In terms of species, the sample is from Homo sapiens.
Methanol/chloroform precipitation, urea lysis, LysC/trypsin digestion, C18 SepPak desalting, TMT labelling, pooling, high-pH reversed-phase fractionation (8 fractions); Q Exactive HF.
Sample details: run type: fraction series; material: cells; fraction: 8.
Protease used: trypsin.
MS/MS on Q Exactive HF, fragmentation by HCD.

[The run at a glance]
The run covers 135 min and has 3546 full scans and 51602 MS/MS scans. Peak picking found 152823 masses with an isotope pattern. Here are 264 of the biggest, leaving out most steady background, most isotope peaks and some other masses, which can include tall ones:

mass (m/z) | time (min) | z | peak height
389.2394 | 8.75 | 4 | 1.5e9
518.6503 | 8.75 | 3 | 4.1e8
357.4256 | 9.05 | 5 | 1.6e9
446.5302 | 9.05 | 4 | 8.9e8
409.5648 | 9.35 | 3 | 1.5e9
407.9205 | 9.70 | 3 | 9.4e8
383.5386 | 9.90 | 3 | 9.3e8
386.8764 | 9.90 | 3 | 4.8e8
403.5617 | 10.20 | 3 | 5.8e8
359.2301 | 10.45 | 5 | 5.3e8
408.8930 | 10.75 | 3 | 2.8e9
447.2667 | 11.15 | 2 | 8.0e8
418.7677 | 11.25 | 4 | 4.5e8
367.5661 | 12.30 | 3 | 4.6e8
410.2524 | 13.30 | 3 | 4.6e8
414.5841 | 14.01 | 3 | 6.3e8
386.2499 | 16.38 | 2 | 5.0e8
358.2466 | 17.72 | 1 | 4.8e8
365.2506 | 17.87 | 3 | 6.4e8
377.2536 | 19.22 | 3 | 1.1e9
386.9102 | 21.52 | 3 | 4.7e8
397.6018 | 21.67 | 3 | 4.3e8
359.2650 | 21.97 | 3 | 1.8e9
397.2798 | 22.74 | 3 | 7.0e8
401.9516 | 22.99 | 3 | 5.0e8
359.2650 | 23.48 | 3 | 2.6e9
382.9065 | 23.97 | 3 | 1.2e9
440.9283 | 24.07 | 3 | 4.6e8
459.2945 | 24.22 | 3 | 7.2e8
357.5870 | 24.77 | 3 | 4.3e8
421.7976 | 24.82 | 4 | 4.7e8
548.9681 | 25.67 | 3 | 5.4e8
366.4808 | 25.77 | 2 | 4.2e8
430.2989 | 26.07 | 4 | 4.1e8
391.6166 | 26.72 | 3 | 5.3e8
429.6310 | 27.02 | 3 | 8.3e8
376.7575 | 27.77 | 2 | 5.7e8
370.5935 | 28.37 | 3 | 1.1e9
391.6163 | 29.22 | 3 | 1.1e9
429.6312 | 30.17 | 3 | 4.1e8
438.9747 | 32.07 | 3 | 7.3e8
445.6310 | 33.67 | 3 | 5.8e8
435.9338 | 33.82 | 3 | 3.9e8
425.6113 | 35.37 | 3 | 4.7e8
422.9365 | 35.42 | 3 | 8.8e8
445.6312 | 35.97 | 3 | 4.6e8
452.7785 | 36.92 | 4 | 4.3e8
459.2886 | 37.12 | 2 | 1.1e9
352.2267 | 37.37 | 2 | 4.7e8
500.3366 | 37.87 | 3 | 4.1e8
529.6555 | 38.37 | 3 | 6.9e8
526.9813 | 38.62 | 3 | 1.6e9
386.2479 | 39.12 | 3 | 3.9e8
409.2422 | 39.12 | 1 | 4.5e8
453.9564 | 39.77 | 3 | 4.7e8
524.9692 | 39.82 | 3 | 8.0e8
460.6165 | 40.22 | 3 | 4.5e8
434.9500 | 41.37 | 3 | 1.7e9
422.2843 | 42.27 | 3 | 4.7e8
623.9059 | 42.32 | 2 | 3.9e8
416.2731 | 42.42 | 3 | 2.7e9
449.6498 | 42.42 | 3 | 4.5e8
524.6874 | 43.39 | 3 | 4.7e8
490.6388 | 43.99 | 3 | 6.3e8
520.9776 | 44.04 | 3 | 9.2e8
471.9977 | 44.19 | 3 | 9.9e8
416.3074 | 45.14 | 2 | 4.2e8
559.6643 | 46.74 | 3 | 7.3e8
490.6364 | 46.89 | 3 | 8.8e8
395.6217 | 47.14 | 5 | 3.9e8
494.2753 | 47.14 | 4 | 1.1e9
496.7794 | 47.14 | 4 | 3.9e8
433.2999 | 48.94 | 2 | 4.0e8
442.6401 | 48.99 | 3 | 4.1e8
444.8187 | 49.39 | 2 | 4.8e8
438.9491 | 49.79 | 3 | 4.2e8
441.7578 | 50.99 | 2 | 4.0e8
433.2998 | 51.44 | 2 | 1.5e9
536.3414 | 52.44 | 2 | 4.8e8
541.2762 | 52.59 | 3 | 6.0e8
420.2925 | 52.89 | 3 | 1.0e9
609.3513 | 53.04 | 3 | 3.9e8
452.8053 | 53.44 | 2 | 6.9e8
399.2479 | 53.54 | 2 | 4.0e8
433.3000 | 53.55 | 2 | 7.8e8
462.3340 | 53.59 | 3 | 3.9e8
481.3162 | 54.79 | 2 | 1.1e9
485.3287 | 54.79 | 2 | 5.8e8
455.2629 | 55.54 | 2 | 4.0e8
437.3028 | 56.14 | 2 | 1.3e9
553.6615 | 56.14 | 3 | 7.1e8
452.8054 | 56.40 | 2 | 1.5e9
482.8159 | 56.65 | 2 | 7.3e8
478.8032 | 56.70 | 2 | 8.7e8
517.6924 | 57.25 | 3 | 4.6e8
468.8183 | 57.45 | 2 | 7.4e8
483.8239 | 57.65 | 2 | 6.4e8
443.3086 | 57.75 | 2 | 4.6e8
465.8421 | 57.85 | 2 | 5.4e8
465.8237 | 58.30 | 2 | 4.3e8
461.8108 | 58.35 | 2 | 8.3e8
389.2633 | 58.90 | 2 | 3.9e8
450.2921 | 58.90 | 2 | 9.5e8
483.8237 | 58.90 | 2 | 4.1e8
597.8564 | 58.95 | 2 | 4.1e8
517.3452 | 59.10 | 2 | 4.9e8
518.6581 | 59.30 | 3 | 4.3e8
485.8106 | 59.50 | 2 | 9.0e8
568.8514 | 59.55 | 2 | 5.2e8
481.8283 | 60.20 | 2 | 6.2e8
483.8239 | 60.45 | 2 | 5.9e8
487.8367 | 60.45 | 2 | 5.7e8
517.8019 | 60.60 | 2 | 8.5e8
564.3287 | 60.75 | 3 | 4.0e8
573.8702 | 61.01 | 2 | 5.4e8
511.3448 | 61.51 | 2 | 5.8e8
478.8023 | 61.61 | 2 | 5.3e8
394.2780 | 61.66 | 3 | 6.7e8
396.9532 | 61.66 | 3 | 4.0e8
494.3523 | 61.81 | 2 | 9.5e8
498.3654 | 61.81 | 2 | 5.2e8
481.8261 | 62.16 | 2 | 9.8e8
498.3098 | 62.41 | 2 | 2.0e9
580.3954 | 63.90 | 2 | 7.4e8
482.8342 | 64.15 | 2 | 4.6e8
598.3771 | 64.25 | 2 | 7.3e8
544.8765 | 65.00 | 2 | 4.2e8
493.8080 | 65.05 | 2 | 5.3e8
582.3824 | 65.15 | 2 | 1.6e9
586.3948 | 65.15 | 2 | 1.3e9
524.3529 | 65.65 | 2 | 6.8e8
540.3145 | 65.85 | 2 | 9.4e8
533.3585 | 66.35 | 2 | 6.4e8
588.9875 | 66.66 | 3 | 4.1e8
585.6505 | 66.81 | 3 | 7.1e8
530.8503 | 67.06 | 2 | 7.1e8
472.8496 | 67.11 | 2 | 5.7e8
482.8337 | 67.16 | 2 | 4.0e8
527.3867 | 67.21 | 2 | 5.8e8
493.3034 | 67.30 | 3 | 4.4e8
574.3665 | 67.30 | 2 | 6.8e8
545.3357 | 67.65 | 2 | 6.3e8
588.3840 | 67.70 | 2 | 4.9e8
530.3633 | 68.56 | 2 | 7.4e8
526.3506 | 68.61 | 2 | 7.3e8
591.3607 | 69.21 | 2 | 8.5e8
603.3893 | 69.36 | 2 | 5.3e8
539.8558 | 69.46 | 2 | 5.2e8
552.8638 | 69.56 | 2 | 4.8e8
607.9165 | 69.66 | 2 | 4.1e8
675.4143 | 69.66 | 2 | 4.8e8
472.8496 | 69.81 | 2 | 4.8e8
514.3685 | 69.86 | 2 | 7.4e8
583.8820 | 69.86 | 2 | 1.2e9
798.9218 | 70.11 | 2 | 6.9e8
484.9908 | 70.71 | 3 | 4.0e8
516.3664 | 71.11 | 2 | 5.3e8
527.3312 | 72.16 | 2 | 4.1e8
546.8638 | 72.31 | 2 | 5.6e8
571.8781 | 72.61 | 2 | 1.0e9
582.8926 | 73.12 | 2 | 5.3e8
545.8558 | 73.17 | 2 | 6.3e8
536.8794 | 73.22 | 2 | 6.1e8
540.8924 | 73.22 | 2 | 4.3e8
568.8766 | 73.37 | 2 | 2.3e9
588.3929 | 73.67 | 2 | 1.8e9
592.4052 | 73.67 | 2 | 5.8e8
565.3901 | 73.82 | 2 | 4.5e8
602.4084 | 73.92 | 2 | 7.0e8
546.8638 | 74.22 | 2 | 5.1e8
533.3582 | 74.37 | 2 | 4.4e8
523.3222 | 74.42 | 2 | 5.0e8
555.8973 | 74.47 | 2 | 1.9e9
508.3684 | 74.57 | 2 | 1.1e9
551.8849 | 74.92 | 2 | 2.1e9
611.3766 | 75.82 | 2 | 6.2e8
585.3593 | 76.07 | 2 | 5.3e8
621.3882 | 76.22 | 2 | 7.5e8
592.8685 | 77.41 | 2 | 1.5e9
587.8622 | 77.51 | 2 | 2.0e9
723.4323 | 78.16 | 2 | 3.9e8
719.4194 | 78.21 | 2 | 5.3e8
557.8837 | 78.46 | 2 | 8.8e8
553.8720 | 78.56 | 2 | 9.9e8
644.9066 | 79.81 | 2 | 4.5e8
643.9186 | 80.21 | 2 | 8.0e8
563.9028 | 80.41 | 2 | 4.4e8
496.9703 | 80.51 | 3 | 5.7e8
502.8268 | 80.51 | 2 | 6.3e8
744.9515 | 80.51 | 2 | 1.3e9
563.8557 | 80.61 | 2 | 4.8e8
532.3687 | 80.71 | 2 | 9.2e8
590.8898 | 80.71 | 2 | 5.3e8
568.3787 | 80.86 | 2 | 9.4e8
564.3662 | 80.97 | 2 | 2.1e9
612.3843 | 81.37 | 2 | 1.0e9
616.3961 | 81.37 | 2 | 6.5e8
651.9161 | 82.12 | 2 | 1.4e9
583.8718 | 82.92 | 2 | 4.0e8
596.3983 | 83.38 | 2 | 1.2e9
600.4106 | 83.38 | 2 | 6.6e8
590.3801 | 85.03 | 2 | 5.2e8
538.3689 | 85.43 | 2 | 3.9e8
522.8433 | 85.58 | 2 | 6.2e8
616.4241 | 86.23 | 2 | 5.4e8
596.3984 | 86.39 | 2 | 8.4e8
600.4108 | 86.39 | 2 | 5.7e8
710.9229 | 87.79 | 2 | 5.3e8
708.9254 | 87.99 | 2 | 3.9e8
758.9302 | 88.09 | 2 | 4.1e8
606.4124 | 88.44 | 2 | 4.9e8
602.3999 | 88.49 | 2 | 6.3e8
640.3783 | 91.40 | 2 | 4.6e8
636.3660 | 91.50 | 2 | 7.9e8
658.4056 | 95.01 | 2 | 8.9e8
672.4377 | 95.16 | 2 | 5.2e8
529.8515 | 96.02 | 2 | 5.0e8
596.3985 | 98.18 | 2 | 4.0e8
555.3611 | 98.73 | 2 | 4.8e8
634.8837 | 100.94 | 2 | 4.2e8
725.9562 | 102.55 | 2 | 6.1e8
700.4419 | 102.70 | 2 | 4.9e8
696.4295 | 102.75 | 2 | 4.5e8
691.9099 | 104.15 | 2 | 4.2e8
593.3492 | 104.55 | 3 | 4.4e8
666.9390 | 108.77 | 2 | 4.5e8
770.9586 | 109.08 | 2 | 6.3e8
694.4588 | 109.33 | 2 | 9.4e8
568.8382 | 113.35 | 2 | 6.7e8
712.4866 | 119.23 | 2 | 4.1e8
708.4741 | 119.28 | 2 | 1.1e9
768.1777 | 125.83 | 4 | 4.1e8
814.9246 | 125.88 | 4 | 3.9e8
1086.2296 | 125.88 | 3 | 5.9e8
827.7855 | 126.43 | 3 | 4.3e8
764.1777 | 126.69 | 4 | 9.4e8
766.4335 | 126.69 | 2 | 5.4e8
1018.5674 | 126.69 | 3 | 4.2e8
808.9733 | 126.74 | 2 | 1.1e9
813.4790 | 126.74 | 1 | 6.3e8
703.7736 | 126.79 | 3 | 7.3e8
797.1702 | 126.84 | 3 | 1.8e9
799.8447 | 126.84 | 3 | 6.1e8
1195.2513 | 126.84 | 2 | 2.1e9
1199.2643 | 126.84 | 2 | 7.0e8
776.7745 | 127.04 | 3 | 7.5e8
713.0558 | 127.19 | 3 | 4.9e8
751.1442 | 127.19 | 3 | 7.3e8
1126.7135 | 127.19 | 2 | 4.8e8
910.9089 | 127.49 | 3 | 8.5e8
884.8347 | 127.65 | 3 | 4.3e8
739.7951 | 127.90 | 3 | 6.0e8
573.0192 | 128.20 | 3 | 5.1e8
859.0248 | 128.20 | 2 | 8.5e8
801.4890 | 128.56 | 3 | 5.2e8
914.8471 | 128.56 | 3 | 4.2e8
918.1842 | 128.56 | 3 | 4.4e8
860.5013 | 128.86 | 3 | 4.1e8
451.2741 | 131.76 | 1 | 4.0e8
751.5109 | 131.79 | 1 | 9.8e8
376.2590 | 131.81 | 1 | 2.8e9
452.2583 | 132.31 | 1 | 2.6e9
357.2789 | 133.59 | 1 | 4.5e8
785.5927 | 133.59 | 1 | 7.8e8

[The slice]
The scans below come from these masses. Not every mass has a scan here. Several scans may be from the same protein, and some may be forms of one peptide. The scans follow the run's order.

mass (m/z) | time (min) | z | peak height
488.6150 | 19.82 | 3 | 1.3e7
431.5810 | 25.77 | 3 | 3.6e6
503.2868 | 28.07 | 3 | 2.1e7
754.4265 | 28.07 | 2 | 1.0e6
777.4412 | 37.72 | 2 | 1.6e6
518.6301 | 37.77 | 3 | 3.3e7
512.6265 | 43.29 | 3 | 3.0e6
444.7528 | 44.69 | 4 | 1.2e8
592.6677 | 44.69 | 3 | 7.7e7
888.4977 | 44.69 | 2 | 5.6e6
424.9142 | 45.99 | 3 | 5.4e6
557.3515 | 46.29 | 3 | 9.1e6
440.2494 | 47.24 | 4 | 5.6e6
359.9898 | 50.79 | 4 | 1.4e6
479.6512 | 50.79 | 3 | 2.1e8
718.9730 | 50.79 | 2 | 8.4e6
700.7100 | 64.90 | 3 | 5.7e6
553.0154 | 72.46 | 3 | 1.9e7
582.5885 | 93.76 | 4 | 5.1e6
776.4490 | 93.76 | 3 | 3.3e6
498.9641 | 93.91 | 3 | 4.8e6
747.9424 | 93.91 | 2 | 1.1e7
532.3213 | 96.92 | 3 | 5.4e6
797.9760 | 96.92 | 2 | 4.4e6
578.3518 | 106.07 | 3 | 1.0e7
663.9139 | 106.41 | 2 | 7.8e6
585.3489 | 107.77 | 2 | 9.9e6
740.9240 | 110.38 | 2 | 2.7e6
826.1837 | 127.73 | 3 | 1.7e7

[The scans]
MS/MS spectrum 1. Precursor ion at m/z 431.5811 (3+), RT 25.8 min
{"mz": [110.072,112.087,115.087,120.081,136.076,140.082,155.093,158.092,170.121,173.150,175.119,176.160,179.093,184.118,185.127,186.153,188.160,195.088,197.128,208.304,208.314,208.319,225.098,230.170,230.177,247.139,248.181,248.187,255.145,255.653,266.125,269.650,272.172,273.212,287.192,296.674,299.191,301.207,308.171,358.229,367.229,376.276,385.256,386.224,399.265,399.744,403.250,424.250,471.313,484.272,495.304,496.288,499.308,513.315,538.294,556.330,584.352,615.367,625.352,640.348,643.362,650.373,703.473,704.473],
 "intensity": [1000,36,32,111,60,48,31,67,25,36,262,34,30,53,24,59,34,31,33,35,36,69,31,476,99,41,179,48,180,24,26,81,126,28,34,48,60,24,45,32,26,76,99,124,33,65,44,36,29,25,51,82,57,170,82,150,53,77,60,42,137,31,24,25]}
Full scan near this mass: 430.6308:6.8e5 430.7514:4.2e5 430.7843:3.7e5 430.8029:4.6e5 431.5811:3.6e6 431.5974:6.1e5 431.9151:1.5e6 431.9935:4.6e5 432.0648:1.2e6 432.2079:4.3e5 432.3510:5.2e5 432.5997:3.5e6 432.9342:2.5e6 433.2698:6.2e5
Rank 1: [TMT6plex]-S[Dehydrated]SLGSHQLPR (0.70); alternatively [TMT6plex]-SS[Dehydrated]LGSHQLPR (0.15)
What each peak is (top candidate):
110.072	imm. H
112.087	imm. R-NH3
158.092	y1-NH3+
175.119	y1+
225.098	SH internal
230.170	cleaved tag
255.145	y2-NH3+
266.125	HQ internal
272.172	y2+
299.191	b1+
358.229	a2+
385.256	y3+
386.224	b2+
471.313	a3+
495.304	y4-H2O+
496.288	y4-NH3+
499.308	b3+
513.315	y4+
556.330	b4+
615.367	a5+
625.352	b5-H2O+
643.362	b5+
650.373	y5+

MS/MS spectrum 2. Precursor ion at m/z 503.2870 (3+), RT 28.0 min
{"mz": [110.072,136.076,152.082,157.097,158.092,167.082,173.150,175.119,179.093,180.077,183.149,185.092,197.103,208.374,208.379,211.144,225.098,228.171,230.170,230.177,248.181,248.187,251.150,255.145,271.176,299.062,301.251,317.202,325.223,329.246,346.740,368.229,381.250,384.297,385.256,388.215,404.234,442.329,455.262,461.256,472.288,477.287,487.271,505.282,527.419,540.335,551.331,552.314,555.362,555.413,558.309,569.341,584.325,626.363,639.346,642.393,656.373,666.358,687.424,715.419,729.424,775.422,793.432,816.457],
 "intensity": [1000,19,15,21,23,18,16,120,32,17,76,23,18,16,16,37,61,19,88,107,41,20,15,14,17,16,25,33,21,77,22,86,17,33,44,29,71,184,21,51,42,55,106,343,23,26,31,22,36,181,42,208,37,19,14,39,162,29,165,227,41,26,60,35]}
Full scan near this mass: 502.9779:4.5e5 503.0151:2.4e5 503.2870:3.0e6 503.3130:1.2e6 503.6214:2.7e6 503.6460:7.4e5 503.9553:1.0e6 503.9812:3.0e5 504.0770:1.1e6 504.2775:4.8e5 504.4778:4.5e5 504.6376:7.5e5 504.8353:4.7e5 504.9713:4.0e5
Rank 1: [TMT6plex]-SSTPLHSPSPIR (0.99)
What each peak is:
110.072	imm. H
157.097	SP-CO internal
158.092	y1-NH3+
167.082	SP-H2O internal
175.119	y1+
183.149	PL-CO internal
185.092	SP internal
197.103	HS-CO internal
211.144	PL internal
225.098	HS internal
230.170	cleaved tag
251.150	LH internal
271.176	y2-NH3+
317.202	b1+
368.229	y3-NH3+
385.256	y3+
388.215	y7-H2O++
404.234	b2+
455.262	y4-NH3+
461.256	b7-H2O++
472.288	y4+
477.287	a3+
487.271	b3-H2O+
505.282	b3+
551.331	y5-H2O+
552.314	y5-NH3+
569.341	y5+
584.325	b4-H2O+
639.346	y6-NH3+
656.373	y6+
687.424	a5+
715.419	b5+
775.422	y7-H2O+
793.432	y7+

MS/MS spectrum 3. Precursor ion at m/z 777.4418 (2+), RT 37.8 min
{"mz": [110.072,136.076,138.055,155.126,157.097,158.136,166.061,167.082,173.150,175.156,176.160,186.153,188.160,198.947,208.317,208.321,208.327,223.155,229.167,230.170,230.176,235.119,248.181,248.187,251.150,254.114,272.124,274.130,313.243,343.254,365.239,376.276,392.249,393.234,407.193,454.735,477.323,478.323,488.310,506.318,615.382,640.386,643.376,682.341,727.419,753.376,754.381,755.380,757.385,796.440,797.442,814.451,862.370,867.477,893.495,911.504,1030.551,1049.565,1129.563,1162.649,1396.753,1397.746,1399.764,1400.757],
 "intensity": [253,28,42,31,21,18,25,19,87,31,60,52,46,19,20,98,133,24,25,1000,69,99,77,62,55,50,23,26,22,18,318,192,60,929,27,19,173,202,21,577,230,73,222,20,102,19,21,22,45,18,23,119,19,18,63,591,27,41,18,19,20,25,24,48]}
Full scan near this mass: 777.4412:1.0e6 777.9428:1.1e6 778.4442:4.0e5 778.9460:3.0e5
Rank 1: [TMT6plex]-YLHPSSYTK[TMT6plex] (0.99)
What each peak is:
110.072	imm. H
136.076	imm. Y
223.155	LH-CO internal
230.170	cleaved tag
235.119	HP internal
251.150	LH internal
254.114	PSS-H2O internal
272.124	PSS internal
365.239	a1+
376.276	y1+
393.234	b1+
477.323	y2+
478.323	a2+
488.310	b2-H2O+
506.318	b2+
615.382	a3+
640.386	y3+
643.376	b3+
727.419	y4+
796.440	y5-H2O+
814.451	y5+
893.495	y6-H2O+
911.504	y6+
1030.551	y7-H2O+

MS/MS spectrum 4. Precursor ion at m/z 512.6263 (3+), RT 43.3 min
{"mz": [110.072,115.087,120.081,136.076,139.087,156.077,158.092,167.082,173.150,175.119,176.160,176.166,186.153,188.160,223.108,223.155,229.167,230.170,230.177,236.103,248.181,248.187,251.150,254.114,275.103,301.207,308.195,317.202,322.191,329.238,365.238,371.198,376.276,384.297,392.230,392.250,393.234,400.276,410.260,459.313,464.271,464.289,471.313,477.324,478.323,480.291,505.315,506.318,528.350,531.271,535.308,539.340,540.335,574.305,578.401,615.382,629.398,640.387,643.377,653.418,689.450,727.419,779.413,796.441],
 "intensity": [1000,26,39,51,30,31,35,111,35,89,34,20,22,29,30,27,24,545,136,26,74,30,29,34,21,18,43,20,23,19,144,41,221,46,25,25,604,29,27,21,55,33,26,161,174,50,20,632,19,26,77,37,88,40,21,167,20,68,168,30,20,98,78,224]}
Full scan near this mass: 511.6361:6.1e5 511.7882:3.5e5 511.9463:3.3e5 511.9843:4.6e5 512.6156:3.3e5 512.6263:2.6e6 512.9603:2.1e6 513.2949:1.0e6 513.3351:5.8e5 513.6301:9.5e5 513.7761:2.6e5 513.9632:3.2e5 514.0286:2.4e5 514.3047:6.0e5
Against scan 3, this peptide measures about 18.01 Da lighter. Recurring here: that scan's b1+, b2+, b3+, y1+, y2+, y3+ and y4+. Shifted by that mass: scan 3's y5+ to 796.441.
Rank 1: [TMT6plex]-YLHPS[Dehydrated]SYTK[TMT6plex] (0.85)
What each peak is:
110.072	imm. H
136.076	imm. Y
139.087	PS[Dehydrated]-CO internal
167.082	PS[Dehydrated] internal
223.155	LH-CO internal
230.170	cleaved tag
236.103	PS[Dehydrated]S-H2O internal
251.150	LH internal
254.114	PS[Dehydrated]S internal
322.191	b3++
365.238	a1+
376.276	y1+
393.234	b1+
459.313	y2-H2O+
477.324	y2+
478.323	a2+
506.318	b2+
615.382	a3+
640.387	y3+
643.377	b3+
727.419	y4+
779.413	y5-NH3+
796.441	y5+

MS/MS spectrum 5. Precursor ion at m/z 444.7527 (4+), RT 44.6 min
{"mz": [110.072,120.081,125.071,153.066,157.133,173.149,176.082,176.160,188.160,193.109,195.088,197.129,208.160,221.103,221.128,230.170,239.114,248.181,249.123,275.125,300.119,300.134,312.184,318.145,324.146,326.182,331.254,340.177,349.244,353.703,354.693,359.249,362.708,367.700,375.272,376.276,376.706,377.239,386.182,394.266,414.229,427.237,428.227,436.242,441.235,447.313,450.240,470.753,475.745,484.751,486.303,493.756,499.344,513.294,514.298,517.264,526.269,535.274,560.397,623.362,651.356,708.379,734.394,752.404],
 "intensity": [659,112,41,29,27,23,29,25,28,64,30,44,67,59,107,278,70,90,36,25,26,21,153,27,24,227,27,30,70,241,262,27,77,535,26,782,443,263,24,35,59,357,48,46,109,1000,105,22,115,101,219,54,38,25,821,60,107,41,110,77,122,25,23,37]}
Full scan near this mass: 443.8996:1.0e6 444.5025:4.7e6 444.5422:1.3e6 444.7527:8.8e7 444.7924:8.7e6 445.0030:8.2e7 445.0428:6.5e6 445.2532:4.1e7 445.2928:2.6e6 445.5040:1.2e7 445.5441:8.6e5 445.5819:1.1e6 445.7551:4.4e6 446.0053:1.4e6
Rank 1: [TMT6plex]-FHHTFSTEIAK[TMT6plex] (0.99)
What each peak is:
110.072	imm. H
120.081	imm. F
221.103	HT-H2O internal
221.128	TF-CO internal
230.170	cleaved tag
239.114	HT internal
249.123	TF internal
275.125	HH internal
326.182	b3++
349.244	a1+
359.249	y1-NH3+
367.700	b4-H2O++
376.276	y1+
376.706	b4++
377.239	b1+
386.182	HTF internal
441.235	b5-H2O++
447.313	y2+
450.240	b5++
484.751	b6-H2O++
486.303	a2+
493.756	b6++
514.298	b2+
535.274	b7-H2O++
560.397	y3+
623.362	a3+
651.356	b3+
734.394	b4-H2O+
752.404	b4+

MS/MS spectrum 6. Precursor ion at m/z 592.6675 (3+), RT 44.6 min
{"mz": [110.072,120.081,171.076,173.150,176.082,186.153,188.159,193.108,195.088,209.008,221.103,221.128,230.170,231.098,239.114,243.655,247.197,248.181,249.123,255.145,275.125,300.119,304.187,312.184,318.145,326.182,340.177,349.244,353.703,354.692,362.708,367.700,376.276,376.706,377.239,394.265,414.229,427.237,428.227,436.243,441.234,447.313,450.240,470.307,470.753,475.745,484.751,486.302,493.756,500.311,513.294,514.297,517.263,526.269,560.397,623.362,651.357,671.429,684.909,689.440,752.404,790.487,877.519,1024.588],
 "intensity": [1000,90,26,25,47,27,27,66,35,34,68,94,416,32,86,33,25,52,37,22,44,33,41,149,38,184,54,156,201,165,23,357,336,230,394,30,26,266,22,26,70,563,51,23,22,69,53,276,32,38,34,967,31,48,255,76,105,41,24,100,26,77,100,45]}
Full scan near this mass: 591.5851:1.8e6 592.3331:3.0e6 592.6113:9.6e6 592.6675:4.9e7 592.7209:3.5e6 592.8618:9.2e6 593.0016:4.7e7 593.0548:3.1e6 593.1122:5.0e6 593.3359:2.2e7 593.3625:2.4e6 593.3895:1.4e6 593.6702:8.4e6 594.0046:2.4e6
The same neutral mass as scan 5, in a different charge state and at about the same time. Recurring here: that scan's b3++, b4+, b4++, b5++, b6++, y1+, y2+ and y3+.
Rank 1: [TMT6plex]-FHHTFSTEIAK[TMT6plex] (0.99)
What each peak is:
110.072	imm. H
120.081	imm. F
221.103	HT-H2O internal
221.128	TF-CO internal
230.170	cleaved tag
231.098	TE internal
239.114	HT internal
249.123	TF internal
275.125	HH internal
326.182	b3++
349.244	a1+
367.700	b4-H2O++
376.276	y1+
376.706	b4++
377.239	b1+
441.234	b5-H2O++
447.313	y2+
450.240	b5++
484.751	b6-H2O++
486.302	a2+
493.756	b6++
514.297	b2+
560.397	y3+
623.362	a3+
651.357	b3+
671.429	y4-H2O+
689.440	y4+
752.404	b4+
790.487	y5+
877.519	y6+
1024.588	y7+

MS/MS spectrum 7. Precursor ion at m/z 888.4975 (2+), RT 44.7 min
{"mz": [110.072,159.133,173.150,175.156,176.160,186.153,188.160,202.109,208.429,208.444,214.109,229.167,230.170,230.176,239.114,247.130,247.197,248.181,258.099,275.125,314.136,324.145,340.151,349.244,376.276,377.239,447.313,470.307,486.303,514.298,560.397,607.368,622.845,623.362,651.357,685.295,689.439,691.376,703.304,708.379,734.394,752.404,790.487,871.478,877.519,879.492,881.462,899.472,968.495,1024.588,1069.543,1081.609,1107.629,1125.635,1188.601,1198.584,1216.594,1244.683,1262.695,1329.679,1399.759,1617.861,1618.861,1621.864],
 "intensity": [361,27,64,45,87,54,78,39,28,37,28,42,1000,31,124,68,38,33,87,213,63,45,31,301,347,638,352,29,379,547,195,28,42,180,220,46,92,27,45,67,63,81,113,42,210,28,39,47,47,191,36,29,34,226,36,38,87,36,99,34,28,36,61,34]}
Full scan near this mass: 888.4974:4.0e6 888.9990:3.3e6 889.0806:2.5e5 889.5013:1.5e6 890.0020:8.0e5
The same neutral mass as scan 6, in a different charge state and at about the same time. The peaks in common include that scan's b4+, y1+, y2+, y3+, y4+, y5+, y6+ and y7+.
Rank 1: [TMT6plex]-FHHTFSTEIAK[TMT6plex] (0.99)
What each peak is:
110.072	imm. H
230.170	cleaved tag
239.114	HT internal
247.130	HH-CO internal
275.125	HH internal
349.244	a1+
376.276	y1+
377.239	b1+
447.313	y2+
486.303	a2+
514.298	b2+
560.397	y3+
622.845	y9-H2O++
623.362	a3+
651.357	b3+
689.439	y4+
691.376	y10-H2O++
734.394	b4-H2O+
752.404	b4+
790.487	y5+
871.478	a5+
877.519	y6+
879.492	prec-H2O++
881.462	b5-H2O+
899.472	b5+
968.495	b6-H2O+
1024.588	y7+
1069.543	b7-H2O+
1107.629	y8-H2O+
1125.635	y8+
1188.601	a8+
1198.584	b8-H2O+
1216.594	b8+
1244.683	y9-H2O+
1262.695	y9+
1329.679	b9+
1399.759	y10+

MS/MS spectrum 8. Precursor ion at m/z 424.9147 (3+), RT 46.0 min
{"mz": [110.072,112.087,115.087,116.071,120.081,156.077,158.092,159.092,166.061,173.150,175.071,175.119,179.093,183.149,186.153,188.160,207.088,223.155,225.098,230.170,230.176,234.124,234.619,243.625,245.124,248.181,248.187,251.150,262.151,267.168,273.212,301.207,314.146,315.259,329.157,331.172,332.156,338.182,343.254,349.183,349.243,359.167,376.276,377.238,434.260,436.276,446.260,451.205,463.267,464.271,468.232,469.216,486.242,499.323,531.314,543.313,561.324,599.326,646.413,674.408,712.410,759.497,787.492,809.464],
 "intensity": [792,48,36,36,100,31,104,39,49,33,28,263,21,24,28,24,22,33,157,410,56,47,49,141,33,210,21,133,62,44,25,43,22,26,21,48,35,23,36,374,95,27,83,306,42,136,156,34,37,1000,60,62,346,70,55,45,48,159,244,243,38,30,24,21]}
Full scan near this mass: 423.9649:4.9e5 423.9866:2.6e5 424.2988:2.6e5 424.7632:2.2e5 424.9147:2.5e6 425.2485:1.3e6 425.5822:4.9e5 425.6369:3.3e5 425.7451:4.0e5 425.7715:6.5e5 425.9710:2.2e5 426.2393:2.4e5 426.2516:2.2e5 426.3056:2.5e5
Rank 1: [TMT6plex]-FSPLLHSSR (0.99)
What each peak is:
110.072	imm. H
112.087	imm. R-NH3
120.081	imm. F
158.092	y1-NH3+
175.071	SS internal
175.119	y1+
207.088	HS-H2O internal
223.155	LH-CO internal
225.098	HS internal
230.170	cleaved tag
234.619	y4-H2O++
243.625	y4++
245.124	y2-NH3+
251.150	LH internal
262.151	y2+
331.172	y3-H2O+
332.156	y3-NH3+
338.182	LHS internal
349.183	y3+
349.243	a1+
377.238	b1+
436.276	a2+
446.260	b2-H2O+
464.271	b2+
468.232	y4-H2O+
469.216	y4-NH3+
486.242	y4+
543.313	b3-H2O+
561.324	b3+
599.326	y5+
646.413	a4+
674.408	b4+
712.410	y6+
759.497	a5+
787.492	b5+
809.464	y7+

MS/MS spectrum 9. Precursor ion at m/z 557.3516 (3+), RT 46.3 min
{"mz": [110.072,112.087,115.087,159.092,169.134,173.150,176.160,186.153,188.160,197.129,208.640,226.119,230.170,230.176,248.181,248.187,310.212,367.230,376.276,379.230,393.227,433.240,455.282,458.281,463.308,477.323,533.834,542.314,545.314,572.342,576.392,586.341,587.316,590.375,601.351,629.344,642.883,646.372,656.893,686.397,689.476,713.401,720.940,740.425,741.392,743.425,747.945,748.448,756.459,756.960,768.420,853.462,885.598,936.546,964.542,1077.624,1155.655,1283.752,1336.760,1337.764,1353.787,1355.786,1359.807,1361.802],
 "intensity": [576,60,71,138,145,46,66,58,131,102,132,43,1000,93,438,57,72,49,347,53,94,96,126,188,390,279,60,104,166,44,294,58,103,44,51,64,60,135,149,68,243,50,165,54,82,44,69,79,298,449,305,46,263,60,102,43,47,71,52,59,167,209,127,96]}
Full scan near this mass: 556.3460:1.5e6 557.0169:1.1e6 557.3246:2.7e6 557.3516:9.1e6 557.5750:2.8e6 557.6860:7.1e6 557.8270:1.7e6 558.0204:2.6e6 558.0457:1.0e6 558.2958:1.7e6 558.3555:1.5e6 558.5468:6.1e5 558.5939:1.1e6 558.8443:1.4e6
Rank 1: [TMT6plex]-PQSSRPVLLSK[TMT6plex] (0.99)
What each peak is:
112.087	imm. R-NH3
230.170	cleaved tag
310.212	PVL internal
376.276	y1+
393.227	b5++
433.240	b6-NH3++
455.282	b2+
463.308	y2+
542.314	b3+
576.392	y3+
601.351	a4+
629.344	b4+
689.476	y4+
768.420	b5-NH3+
885.598	y6+
964.542	b7-NH3+
1077.624	b8-NH3+

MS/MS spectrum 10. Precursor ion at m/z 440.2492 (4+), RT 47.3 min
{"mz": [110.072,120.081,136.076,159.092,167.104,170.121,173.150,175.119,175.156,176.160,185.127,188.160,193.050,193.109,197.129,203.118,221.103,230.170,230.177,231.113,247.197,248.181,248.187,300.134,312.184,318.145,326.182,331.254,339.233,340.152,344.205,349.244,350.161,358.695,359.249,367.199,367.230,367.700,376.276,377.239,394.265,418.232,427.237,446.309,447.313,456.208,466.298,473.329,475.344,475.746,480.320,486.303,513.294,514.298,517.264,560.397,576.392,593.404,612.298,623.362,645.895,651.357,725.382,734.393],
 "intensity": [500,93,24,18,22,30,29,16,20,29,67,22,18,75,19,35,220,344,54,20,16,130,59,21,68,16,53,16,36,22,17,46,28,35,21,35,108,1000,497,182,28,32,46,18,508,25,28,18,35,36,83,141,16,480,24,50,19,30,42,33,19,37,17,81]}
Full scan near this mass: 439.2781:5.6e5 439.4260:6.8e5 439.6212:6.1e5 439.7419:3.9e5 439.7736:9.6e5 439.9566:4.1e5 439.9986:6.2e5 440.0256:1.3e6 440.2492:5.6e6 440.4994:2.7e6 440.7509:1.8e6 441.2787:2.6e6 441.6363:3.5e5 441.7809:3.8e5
Against scan 7, the neutral mass is about 18.01 Da lighter. Recurring here: scan 7's b1+, b2+, b3+, y1+, y2+ and y3+. Moved by the same mass: scan 7's b4+ to 734.393.
Rank 1: [TMT6plex]-FHHT[Dehydrated]FSTEIAK[TMT6plex] (0.80); alternatively [TMT6plex]-FHHTFS[Dehydrated]TEIAK[TMT6plex] (0.10)
What each peak is (top candidate):
110.072	imm. H
120.081	imm. F
185.127	IA internal
193.109	HT[Dehydrated]-CO internal
203.118	T[Dehydrated]F-CO internal
221.103	HT[Dehydrated] internal
230.170	cleaved tag
231.113	T[Dehydrated]F internal
300.134	T[Dehydrated]FS-H2O internal
318.145	T[Dehydrated]FS internal
326.182	b3++
349.244	a1+
358.695	b4-H2O++
359.249	y1-NH3+
367.700	b4++
376.276	y1+
377.239	b1+
447.313	y2+
475.746	b6-H2O++
486.303	a2+
514.298	b2+
560.397	y3+
623.362	a3+
651.357	b3+
734.393	b4+

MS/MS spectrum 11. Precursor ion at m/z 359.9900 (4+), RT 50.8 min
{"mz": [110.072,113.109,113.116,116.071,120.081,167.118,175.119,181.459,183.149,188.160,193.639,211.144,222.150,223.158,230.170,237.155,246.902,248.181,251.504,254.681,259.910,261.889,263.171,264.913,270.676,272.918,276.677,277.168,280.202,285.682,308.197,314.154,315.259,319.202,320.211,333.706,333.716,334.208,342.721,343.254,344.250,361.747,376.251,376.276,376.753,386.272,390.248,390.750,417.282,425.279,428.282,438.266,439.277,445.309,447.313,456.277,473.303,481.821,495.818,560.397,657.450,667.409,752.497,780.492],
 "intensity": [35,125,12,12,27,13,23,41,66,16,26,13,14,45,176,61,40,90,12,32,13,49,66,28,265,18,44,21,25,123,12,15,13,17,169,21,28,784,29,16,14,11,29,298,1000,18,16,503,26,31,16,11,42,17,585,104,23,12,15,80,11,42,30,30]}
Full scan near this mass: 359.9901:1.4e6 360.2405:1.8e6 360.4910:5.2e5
Rank 1: [TMT6plex]-RSPPIPLAK[TMT6plex] (0.99)
What each peak is:
183.149	PI-CO internal
193.639	b1++
211.144	PI internal
230.170	cleaved tag
237.155	b2++
276.677	b3-H2O++
277.168	b3-NH3++
285.682	b3++
308.197	PPI internal
334.208	b4++
376.276	y1+
386.272	b1+
390.750	b5++
439.277	b6++
445.309	a2+
447.313	y2+
456.277	b2-NH3+
473.303	b2+
495.818	b7++
560.397	y3+
657.450	y4+
667.409	b4+
752.497	a5+
780.492	b5+

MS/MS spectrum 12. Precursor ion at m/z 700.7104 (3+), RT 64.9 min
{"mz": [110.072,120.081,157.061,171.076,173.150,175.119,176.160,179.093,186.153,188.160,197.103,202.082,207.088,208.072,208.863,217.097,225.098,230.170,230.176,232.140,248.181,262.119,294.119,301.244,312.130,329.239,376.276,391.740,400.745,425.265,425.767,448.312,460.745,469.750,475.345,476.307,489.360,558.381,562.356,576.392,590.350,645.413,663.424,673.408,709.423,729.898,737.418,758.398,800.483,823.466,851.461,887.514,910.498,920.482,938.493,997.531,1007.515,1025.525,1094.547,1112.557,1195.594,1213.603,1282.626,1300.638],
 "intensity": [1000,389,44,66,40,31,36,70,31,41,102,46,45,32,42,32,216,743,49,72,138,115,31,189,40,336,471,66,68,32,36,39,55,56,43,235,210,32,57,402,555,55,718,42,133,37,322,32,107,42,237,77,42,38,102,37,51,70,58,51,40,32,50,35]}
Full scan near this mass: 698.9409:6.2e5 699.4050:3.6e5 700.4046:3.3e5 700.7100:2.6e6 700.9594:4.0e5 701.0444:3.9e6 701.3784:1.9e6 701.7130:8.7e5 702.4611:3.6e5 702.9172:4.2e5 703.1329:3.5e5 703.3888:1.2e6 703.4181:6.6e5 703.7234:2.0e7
Rank 1: [TMT6plex]-VFNFNSSSTSHSSLK[TMT6plex] (0.99)
What each peak is:
110.072	imm. H
120.081	imm. F
197.103	SH-CO internal
202.082	NS internal
207.088	SH-H2O internal
225.098	SH internal
230.170	cleaved tag
262.119	FN internal
294.119	SHS-H2O internal
301.244	a1+
312.130	SHS internal
329.239	b1+
376.276	y1+
391.740	y5-H2O++
400.745	y5++
448.312	a2+
476.307	b2+
489.360	y2+
558.381	y3-H2O+
562.356	a3+
576.392	y3+
590.350	b3+
645.413	y4-H2O+
663.424	y4+
709.423	a4+
737.418	b4+
800.483	y5+
823.466	a5+
851.461	b5+
887.514	y6+
910.498	a6+
920.482	b6-H2O+
938.493	b6+
997.531	a7+
1007.515	b7-H2O+
1025.525	b7+
1094.547	b8-H2O+
1112.557	b8+
1195.594	b9-H2O+
1213.603	b9+
1282.626	b10-H2O+
1300.638	b10+

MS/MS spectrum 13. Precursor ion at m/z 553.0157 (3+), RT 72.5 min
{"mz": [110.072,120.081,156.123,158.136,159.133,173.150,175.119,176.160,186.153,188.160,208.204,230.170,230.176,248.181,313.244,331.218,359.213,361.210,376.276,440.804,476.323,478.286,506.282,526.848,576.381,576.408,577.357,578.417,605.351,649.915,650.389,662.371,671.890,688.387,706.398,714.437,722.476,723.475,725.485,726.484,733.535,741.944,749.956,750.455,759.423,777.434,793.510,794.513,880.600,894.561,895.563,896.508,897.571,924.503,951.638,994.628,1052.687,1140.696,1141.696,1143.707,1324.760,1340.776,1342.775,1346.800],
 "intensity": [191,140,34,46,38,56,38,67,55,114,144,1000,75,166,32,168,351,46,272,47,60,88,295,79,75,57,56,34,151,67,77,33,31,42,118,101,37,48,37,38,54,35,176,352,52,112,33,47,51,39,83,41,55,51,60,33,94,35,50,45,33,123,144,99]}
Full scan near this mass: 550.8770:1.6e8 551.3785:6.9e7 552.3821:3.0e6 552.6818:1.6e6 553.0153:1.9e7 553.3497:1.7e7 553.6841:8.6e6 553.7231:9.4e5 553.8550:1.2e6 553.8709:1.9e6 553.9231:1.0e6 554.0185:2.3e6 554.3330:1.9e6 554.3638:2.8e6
Rank 1: [TMT6plex]-EFVTAFK[TMT6plex]K[TMT6plex] (0.99)
What each peak is:
120.081	imm. F
230.170	cleaved tag
331.218	a1+
359.213	b1+
376.276	y1+
440.804	y3++
476.323	y4++
478.286	a2+
506.282	b2+
526.848	y5++
576.381	y6++
577.357	a3+
605.351	b3+
649.915	y7++
688.387	b4-H2O+
706.398	b4+
733.535	y2+
759.423	b5-H2O+
777.434	b5+
880.600	y3+
896.508	a6+
924.503	b6+
951.638	y4+
1052.687	y5+

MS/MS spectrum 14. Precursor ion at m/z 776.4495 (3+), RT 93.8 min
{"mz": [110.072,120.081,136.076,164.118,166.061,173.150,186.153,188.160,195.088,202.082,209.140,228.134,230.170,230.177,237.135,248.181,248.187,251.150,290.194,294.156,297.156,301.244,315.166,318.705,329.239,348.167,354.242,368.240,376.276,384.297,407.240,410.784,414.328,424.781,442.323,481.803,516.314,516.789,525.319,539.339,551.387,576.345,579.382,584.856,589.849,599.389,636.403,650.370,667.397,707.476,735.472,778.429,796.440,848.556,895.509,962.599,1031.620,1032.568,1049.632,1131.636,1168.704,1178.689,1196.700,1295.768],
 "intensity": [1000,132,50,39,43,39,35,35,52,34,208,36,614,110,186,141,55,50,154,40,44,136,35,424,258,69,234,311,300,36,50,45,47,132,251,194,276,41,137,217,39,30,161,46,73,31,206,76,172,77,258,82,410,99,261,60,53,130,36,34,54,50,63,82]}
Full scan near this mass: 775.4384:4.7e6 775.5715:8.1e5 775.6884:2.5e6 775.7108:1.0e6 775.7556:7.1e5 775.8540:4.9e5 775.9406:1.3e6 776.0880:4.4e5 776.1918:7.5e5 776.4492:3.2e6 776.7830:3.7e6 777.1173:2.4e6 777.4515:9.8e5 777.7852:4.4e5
Rank 1: [TMT6plex]-VIHGVINSFVHVEQYK[TMT6plex] (0.99)
What each peak is:
110.072	imm. H
120.081	imm. F
136.076	imm. Y
195.088	HG internal
202.082	NS internal
209.140	VH-CO internal
228.134	IN internal
230.170	cleaved tag
237.135	VH internal
251.150	IH internal
290.194	b3++
294.156	HGV internal
297.156	INS-H2O internal
301.244	a1+
315.166	INS internal
318.705	b4++
329.239	b1+
368.240	b5++
376.276	y1+
407.240	IHGV internal
414.328	a2+
424.781	b6++
442.323	b2+
481.803	b7++
516.314	b8-H2O++
516.789	y6++
525.319	b8++
539.339	y2+
551.387	a3+
579.382	b3+
589.849	b9-H2O++
636.403	b4+
650.370	y3-NH3+
667.397	y3+
707.476	a5+
735.472	b5+
778.429	y4-H2O+
796.440	y4+
848.556	b6+
895.509	y5+
962.599	b7+
1031.620	b8-H2O+
1032.568	y6+
1049.632	b8+
1131.636	y7+
1168.704	a9+
1178.689	b9-H2O+
1196.700	b9+
1295.768	b10+

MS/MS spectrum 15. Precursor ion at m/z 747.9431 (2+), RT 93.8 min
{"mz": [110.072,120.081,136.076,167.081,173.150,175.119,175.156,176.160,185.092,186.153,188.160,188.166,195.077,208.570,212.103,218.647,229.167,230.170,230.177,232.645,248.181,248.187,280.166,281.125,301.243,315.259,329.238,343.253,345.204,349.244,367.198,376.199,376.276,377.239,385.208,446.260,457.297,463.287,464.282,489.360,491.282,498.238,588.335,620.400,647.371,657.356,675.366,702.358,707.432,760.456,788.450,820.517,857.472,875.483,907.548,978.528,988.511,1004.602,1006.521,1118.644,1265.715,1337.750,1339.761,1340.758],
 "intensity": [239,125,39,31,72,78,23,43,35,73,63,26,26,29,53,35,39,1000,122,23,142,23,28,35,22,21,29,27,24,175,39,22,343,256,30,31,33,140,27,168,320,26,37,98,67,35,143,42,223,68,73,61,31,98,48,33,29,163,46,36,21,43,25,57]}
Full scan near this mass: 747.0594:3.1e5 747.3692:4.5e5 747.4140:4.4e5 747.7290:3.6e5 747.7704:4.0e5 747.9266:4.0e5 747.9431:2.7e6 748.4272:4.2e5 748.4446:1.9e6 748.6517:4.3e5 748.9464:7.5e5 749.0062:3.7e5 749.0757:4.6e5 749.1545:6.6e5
Rank 1: [TMT6plex]-FNPSISMIK[TMT6plex] (0.99)
What each peak is:
120.081	imm. F
167.081	PS-H2O internal
185.092	PS internal
212.103	NP internal
230.170	cleaved tag
349.244	a1+
376.276	y1+
377.239	b1+
385.208	PSIS internal
463.287	a2+
489.360	y2+
491.282	b2+
588.335	b3+
620.400	y3+
647.371	a4+
657.356	b4-H2O+
675.366	b4+
707.432	y4+
760.456	a5+
788.450	b5+
820.517	y5+
857.472	b6-H2O+
875.483	b6+
907.548	y6+
978.528	a7+
988.511	b7-H2O+
1004.602	y7+
1006.521	b7+
1118.644	y8+

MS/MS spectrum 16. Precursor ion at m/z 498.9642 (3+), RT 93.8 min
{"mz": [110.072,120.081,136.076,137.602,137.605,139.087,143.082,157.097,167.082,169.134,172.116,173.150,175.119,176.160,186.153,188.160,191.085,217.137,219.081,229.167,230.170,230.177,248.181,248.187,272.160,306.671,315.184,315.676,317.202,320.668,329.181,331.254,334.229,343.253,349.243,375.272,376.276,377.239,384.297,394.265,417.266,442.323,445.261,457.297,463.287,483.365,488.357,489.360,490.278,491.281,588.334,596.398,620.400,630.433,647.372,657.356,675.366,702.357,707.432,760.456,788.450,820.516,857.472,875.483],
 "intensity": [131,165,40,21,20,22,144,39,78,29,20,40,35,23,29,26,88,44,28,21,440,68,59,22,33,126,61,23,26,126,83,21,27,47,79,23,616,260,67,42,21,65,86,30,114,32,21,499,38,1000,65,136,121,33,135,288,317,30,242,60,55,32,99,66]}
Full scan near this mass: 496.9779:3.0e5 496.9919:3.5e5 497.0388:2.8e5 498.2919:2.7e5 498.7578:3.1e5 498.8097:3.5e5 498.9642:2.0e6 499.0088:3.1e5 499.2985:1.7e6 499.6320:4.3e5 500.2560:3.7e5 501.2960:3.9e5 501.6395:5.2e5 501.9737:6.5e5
Same neutral mass as scan 15, at another charge and at about the same time. Recurring here: that scan's b4+, b5+, b6+, y1+, y2+, y3+, y4+ and y5+.
Rank 1: [TMT6plex]-FNPSISMIK[TMT6plex] (0.99)
What each peak is:
120.081	imm. F
191.085	SM-CO internal
219.081	SM internal
230.170	cleaved tag
349.243	a1+
376.276	y1+
377.239	b1+
463.287	a2+
489.360	y2+
491.281	b2+
588.334	b3+
620.400	y3+
647.372	a4+
657.356	b4-H2O+
675.366	b4+
707.432	y4+
760.456	a5+
788.450	b5+
820.516	y5+
857.472	b6-H2O+
875.483	b6+

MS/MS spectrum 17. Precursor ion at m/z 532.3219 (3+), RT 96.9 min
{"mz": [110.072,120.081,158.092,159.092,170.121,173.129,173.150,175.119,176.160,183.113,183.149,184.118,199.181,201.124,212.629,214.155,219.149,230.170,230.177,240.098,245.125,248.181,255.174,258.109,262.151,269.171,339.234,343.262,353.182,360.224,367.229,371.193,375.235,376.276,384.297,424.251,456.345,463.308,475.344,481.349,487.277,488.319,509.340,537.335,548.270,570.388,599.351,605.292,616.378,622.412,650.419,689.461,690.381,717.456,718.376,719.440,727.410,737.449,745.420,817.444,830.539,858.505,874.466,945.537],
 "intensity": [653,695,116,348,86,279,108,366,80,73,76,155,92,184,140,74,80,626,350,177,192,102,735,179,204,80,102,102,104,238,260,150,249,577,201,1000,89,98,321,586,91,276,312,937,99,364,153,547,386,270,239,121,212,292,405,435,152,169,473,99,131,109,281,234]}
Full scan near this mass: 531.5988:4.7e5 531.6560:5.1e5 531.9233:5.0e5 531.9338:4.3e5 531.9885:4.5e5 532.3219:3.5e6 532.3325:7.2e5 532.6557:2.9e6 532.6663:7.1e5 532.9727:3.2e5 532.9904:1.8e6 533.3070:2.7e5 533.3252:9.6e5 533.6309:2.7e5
Rank 1: [TMT6plex]-HGILSIEQLISR (0.99)
What each peak is:
110.072	imm. H
158.092	y1-NH3+
173.129	LS-CO internal
175.119	y1+
183.113	LS-H2O internal
184.118	b1++
201.124	LS internal
212.629	b2++
230.170	cleaved tag
240.098	EQ-H2O internal
245.125	y2-NH3+
258.109	EQ internal
262.151	y2+
269.171	b3++
339.234	a1+
353.182	IEQ-H2O internal
360.224	b5-H2O++
367.229	b1+
371.193	IEQ internal
375.235	y3+
424.251	b2+
488.319	y4+
509.340	a3+
537.335	b3+
599.351	y5-NH3+
616.378	y5+
650.419	b4+
719.440	b5-H2O+
727.410	y6-H2O+
737.449	b5+
745.420	y6+
858.505	y7+
945.537	y8+

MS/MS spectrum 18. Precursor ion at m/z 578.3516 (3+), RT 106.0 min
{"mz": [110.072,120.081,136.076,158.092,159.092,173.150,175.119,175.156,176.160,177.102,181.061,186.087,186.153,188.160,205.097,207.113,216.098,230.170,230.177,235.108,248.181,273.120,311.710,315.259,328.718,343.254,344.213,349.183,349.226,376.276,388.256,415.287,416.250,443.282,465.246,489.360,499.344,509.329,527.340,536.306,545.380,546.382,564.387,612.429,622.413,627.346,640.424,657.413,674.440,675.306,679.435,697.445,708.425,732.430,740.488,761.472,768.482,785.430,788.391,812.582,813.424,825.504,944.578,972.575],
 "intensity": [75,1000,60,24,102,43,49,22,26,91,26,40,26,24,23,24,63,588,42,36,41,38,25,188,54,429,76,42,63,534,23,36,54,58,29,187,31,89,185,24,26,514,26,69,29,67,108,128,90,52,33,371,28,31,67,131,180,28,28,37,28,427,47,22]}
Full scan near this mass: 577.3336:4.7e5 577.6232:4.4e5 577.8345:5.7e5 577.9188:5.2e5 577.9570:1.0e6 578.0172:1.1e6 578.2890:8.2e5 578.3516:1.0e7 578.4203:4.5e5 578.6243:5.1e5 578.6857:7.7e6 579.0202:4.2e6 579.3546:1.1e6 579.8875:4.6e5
Rank 1: [TMT6plex]-LPSLGAGFSQGLK[TMT6plex] (0.99)
What each peak is:
120.081	imm. F
158.092	QG-CO internal
177.102	GF-CO internal
186.087	QG internal
205.097	GF internal
207.113	FS-CO internal
216.098	SQ internal
230.170	cleaved tag
235.108	FS internal
273.120	SQG internal
315.259	a1+
343.254	b1+
376.276	y1+
489.360	y2+
499.344	a3+
509.329	b3-H2O+
527.340	b3+
546.382	y3+
612.429	a4+
622.413	b4-H2O+
640.424	b4+
657.413	y4-NH3+
674.440	y4+
679.435	b5-H2O+
697.445	b5+
740.488	a6+
761.472	y5+
768.482	b6+
825.504	b7+
944.578	a8+
972.575	b8+

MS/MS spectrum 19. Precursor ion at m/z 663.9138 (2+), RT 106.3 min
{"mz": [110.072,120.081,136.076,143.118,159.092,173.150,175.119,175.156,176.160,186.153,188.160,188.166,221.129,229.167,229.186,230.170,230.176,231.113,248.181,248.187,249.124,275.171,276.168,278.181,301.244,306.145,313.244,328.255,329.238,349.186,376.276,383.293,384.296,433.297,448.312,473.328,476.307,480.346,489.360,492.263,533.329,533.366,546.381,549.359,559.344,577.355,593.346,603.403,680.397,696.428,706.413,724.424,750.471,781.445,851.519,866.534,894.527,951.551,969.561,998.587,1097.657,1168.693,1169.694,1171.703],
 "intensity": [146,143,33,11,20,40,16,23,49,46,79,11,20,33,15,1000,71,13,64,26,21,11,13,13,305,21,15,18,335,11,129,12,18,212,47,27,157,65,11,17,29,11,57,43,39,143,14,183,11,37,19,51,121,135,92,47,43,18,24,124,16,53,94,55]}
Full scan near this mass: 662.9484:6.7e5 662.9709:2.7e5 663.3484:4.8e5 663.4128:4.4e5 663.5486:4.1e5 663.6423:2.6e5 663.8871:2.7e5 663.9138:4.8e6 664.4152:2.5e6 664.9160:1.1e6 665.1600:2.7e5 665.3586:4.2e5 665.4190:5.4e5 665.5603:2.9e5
Rank 1: [TMT6plex]-VFTFGLGK[TMT6plex] (0.99)
What each peak is:
120.081	imm. F
221.129	FT-CO internal
230.170	cleaved tag
231.113	FT-H2O internal
249.124	FT internal
301.244	a1+
306.145	TFG internal
329.238	b1+
376.276	y1+
433.297	y2+
448.312	a2+
476.307	b2+
546.381	y3+
549.359	a3+
559.344	b3-H2O+
577.355	b3+
603.403	y4+
696.428	a4+
706.413	b4-H2O+
724.424	b4+
750.471	y5+
781.445	b5+
851.519	y6+
866.534	a6+
894.527	b6+
951.551	b7+
998.587	y7+

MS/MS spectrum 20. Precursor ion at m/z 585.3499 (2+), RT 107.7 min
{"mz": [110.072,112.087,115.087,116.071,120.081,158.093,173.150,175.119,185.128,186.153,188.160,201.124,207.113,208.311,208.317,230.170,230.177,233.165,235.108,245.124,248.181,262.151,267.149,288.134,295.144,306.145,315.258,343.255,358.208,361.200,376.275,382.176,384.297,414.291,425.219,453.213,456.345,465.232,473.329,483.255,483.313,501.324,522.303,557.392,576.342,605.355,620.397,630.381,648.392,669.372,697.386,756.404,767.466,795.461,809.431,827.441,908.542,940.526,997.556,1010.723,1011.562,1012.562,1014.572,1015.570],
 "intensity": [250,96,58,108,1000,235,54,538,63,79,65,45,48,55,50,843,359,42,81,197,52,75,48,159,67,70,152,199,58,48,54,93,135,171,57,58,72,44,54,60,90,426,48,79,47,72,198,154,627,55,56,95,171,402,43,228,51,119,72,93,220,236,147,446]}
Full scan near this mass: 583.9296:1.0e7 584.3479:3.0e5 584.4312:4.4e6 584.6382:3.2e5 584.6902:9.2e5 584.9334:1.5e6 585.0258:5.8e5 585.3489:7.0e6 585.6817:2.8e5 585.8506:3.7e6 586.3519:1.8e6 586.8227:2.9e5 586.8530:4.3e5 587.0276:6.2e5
Rank 1: [TMT6plex]-LASFFLSR (0.99)
What each peak is:
112.087	imm. R-NH3
120.081	imm. F
158.093	y1-NH3+
175.119	y1+
201.124	LS internal
207.113	SF-CO internal
230.170	cleaved tag
235.108	SF internal
245.124	y2-NH3+
262.151	y2+
267.149	FF-CO internal
288.134	ASF-H2O internal
295.144	FF internal
306.145	ASF internal
315.258	a1+
343.255	b1+
358.208	y3-NH3+
382.176	SFF internal
414.291	b2+
453.213	ASFF internal
473.329	a3+
483.313	b3-H2O+
501.324	b3+
522.303	y4+
576.342	prec-H2O++
620.397	a4+
630.381	b4-H2O+
648.392	b4+
669.372	y5+
756.404	y6+
767.466	a5+
795.461	b5+
809.431	y7-H2O+
827.441	y7+
908.542	b6+

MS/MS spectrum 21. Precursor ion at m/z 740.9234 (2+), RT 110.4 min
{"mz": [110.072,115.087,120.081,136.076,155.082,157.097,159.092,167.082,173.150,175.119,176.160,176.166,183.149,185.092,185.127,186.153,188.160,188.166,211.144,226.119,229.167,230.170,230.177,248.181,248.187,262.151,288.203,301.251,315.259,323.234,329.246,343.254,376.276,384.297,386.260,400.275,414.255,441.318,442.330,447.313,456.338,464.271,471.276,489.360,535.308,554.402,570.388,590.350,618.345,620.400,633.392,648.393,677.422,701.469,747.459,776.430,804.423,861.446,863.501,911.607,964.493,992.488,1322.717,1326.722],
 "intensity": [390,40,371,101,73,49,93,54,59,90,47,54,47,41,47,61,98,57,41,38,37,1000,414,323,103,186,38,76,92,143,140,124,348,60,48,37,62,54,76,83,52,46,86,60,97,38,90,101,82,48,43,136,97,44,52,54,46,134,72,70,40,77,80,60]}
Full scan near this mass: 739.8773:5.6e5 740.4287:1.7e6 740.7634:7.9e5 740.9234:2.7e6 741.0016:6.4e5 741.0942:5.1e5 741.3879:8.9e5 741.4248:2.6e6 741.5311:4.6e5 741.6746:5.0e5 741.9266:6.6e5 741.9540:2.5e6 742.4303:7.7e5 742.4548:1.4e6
Rank 1: [TMT6plex]-PSGFWGMIK[TMT6plex] (0.99)
What each peak is:
120.081	imm. F
159.092	imm. W
230.170	cleaved tag
376.276	y1+
386.260	a2+
414.255	b2+
471.276	b3+
489.360	y2+
590.350	a4+
618.345	b4+
620.400	y3+
677.422	y4+
776.430	a5+
804.423	b5+
861.446	b6+
863.501	y5+
964.493	a7+
992.488	b7+

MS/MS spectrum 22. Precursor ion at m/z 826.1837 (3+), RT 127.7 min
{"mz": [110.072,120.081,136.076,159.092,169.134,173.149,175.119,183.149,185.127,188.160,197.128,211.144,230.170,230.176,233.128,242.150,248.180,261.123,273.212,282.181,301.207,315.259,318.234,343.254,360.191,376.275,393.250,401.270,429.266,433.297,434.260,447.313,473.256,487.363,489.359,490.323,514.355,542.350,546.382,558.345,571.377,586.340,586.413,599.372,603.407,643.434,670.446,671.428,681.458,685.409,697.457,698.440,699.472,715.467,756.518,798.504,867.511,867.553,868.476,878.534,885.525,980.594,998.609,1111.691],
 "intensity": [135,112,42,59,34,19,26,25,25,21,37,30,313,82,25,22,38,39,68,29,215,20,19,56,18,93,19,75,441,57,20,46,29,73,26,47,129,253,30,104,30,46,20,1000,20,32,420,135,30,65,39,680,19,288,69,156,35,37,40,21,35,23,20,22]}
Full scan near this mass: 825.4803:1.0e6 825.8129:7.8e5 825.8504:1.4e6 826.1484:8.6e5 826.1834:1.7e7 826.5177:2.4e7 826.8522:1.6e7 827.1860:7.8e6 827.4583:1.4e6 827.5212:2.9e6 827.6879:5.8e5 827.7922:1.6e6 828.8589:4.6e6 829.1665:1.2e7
Rank 1: [TMT6plex]-QDLVISLLPYVLHPLVAK[TMT6plex] (0.99)
What each peak is:
110.072	imm. H
136.076	imm. Y
230.170	cleaved tag
376.275	y1+
447.313	y2+
473.256	b2+
546.382	y3+
558.345	a3+
586.340	b3+
685.409	b4+
756.518	y5+
867.511	b6-H2O+
885.525	b6+
980.594	b7-H2O+
998.609	b7+
1111.691	b8+

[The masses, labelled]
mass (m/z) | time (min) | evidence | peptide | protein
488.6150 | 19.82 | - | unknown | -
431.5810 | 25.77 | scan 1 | [TMT6plex]-S[Dehydrated]SLGSHQLPR (site uncertain) | BAG3
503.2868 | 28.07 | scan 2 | [TMT6plex]-SSTPLHSPSPIR | BAG3
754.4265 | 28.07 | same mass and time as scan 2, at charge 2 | [TMT6plex]-SSTPLHSPSPIR | BAG3
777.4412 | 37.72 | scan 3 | [TMT6plex]-YLHPSSYTK[TMT6plex] | CUL2
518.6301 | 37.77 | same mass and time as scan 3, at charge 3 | [TMT6plex]-YLHPSSYTK[TMT6plex] | CUL2
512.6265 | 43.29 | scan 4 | [TMT6plex]-YLHPS[Dehydrated]SYTK[TMT6plex] | CUL2
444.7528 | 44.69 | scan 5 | [TMT6plex]-FHHTFSTEIAK[TMT6plex] | PDIA4
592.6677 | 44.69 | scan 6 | [TMT6plex]-FHHTFSTEIAK[TMT6plex] | PDIA4
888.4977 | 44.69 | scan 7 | [TMT6plex]-FHHTFSTEIAK[TMT6plex] | PDIA4
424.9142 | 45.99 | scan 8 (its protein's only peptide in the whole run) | [TMT6plex]-FSPLLHSSR | LRRC41 (rests on one peptide)
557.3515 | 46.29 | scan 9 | [TMT6plex]-PQSSRPVLLSK[TMT6plex] | WDFY1
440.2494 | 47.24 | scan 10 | [TMT6plex]-FHHT[Dehydrated]FSTEIAK[TMT6plex] (site uncertain) | PDIA4
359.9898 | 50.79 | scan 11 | [TMT6plex]-RSPPIPLAK[TMT6plex] | PDIA4
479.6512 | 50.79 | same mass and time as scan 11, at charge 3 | [TMT6plex]-RSPPIPLAK[TMT6plex] | PDIA4
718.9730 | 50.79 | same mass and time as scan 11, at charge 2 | [TMT6plex]-RSPPIPLAK[TMT6plex] | PDIA4
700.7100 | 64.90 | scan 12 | [TMT6plex]-VFNFNSSSTSHSSLK[TMT6plex] | CRYBG1
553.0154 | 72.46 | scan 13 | [TMT6plex]-EFVTAFK[TMT6plex]K[TMT6plex] | PDIA4
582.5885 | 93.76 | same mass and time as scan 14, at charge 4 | [TMT6plex]-VIHGVINSFVHVEQYK[TMT6plex] | CUL2
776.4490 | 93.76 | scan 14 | [TMT6plex]-VIHGVINSFVHVEQYK[TMT6plex] | CUL2
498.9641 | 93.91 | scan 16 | [TMT6plex]-FNPSISMIK[TMT6plex] | CUL2
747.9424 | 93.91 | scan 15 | [TMT6plex]-FNPSISMIK[TMT6plex] | CUL2
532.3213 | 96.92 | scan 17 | [TMT6plex]-HGILSIEQLISR | GPR89A
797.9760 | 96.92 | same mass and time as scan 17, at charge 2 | [TMT6plex]-HGILSIEQLISR | GPR89A
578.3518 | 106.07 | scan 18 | [TMT6plex]-LPSLGAGFSQGLK[TMT6plex] | PELP1
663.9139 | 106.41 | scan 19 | [TMT6plex]-VFTFGLGK[TMT6plex] | CRYBG1
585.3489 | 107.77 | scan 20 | [TMT6plex]-LASFFLSR | PELP1
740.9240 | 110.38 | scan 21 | [TMT6plex]-PSGFWGMIK[TMT6plex] | GPR89A
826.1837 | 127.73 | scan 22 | [TMT6plex]-QDLVISLLPYVLHPLVAK[TMT6plex] | AASS

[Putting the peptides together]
- Scans 1 and 2: 2 peptides of BAG family molecular chaperone regulator 3 (BAG3, O95817). These scans cover residues 194-203 and 283-294 of its 575 residues.
- Scans 3, 4, 14, 15 and 16: 3 peptides of Cullin-2 (CUL2, Q13617). These scans cover residues 180-195, 253-261 and 711-719 of its 745 residues.
- Scans 5, 6, 7, 10, 11 and 13: 3 peptides of Protein disulfide-isomerase A4 (PDIA4, P13667). These scans cover residues 226-234, 336-346 and 500-507 of its 645 residues.
- Scans 12 and 19: 2 peptides of Beta/gamma crystallin domain-containing protein 1 (CRYBG1, Q9Y4K1). These scans cover residues 1156-1163 and 1311-1325 of its 2131 residues.
- Scans 17 and 21: 2 peptides of Golgi pH regulator A (GPR89A, B7ZAQ6). These scans cover residues 138-149 and 224-232 of its 455 residues.
- Scans 18 and 20: 2 peptides of Proline-, glutamic acid- and leucine-rich protein 1 (PELP1, Q8IZL8). These scans cover residues 217-224 and 243-255 of its 1130 residues.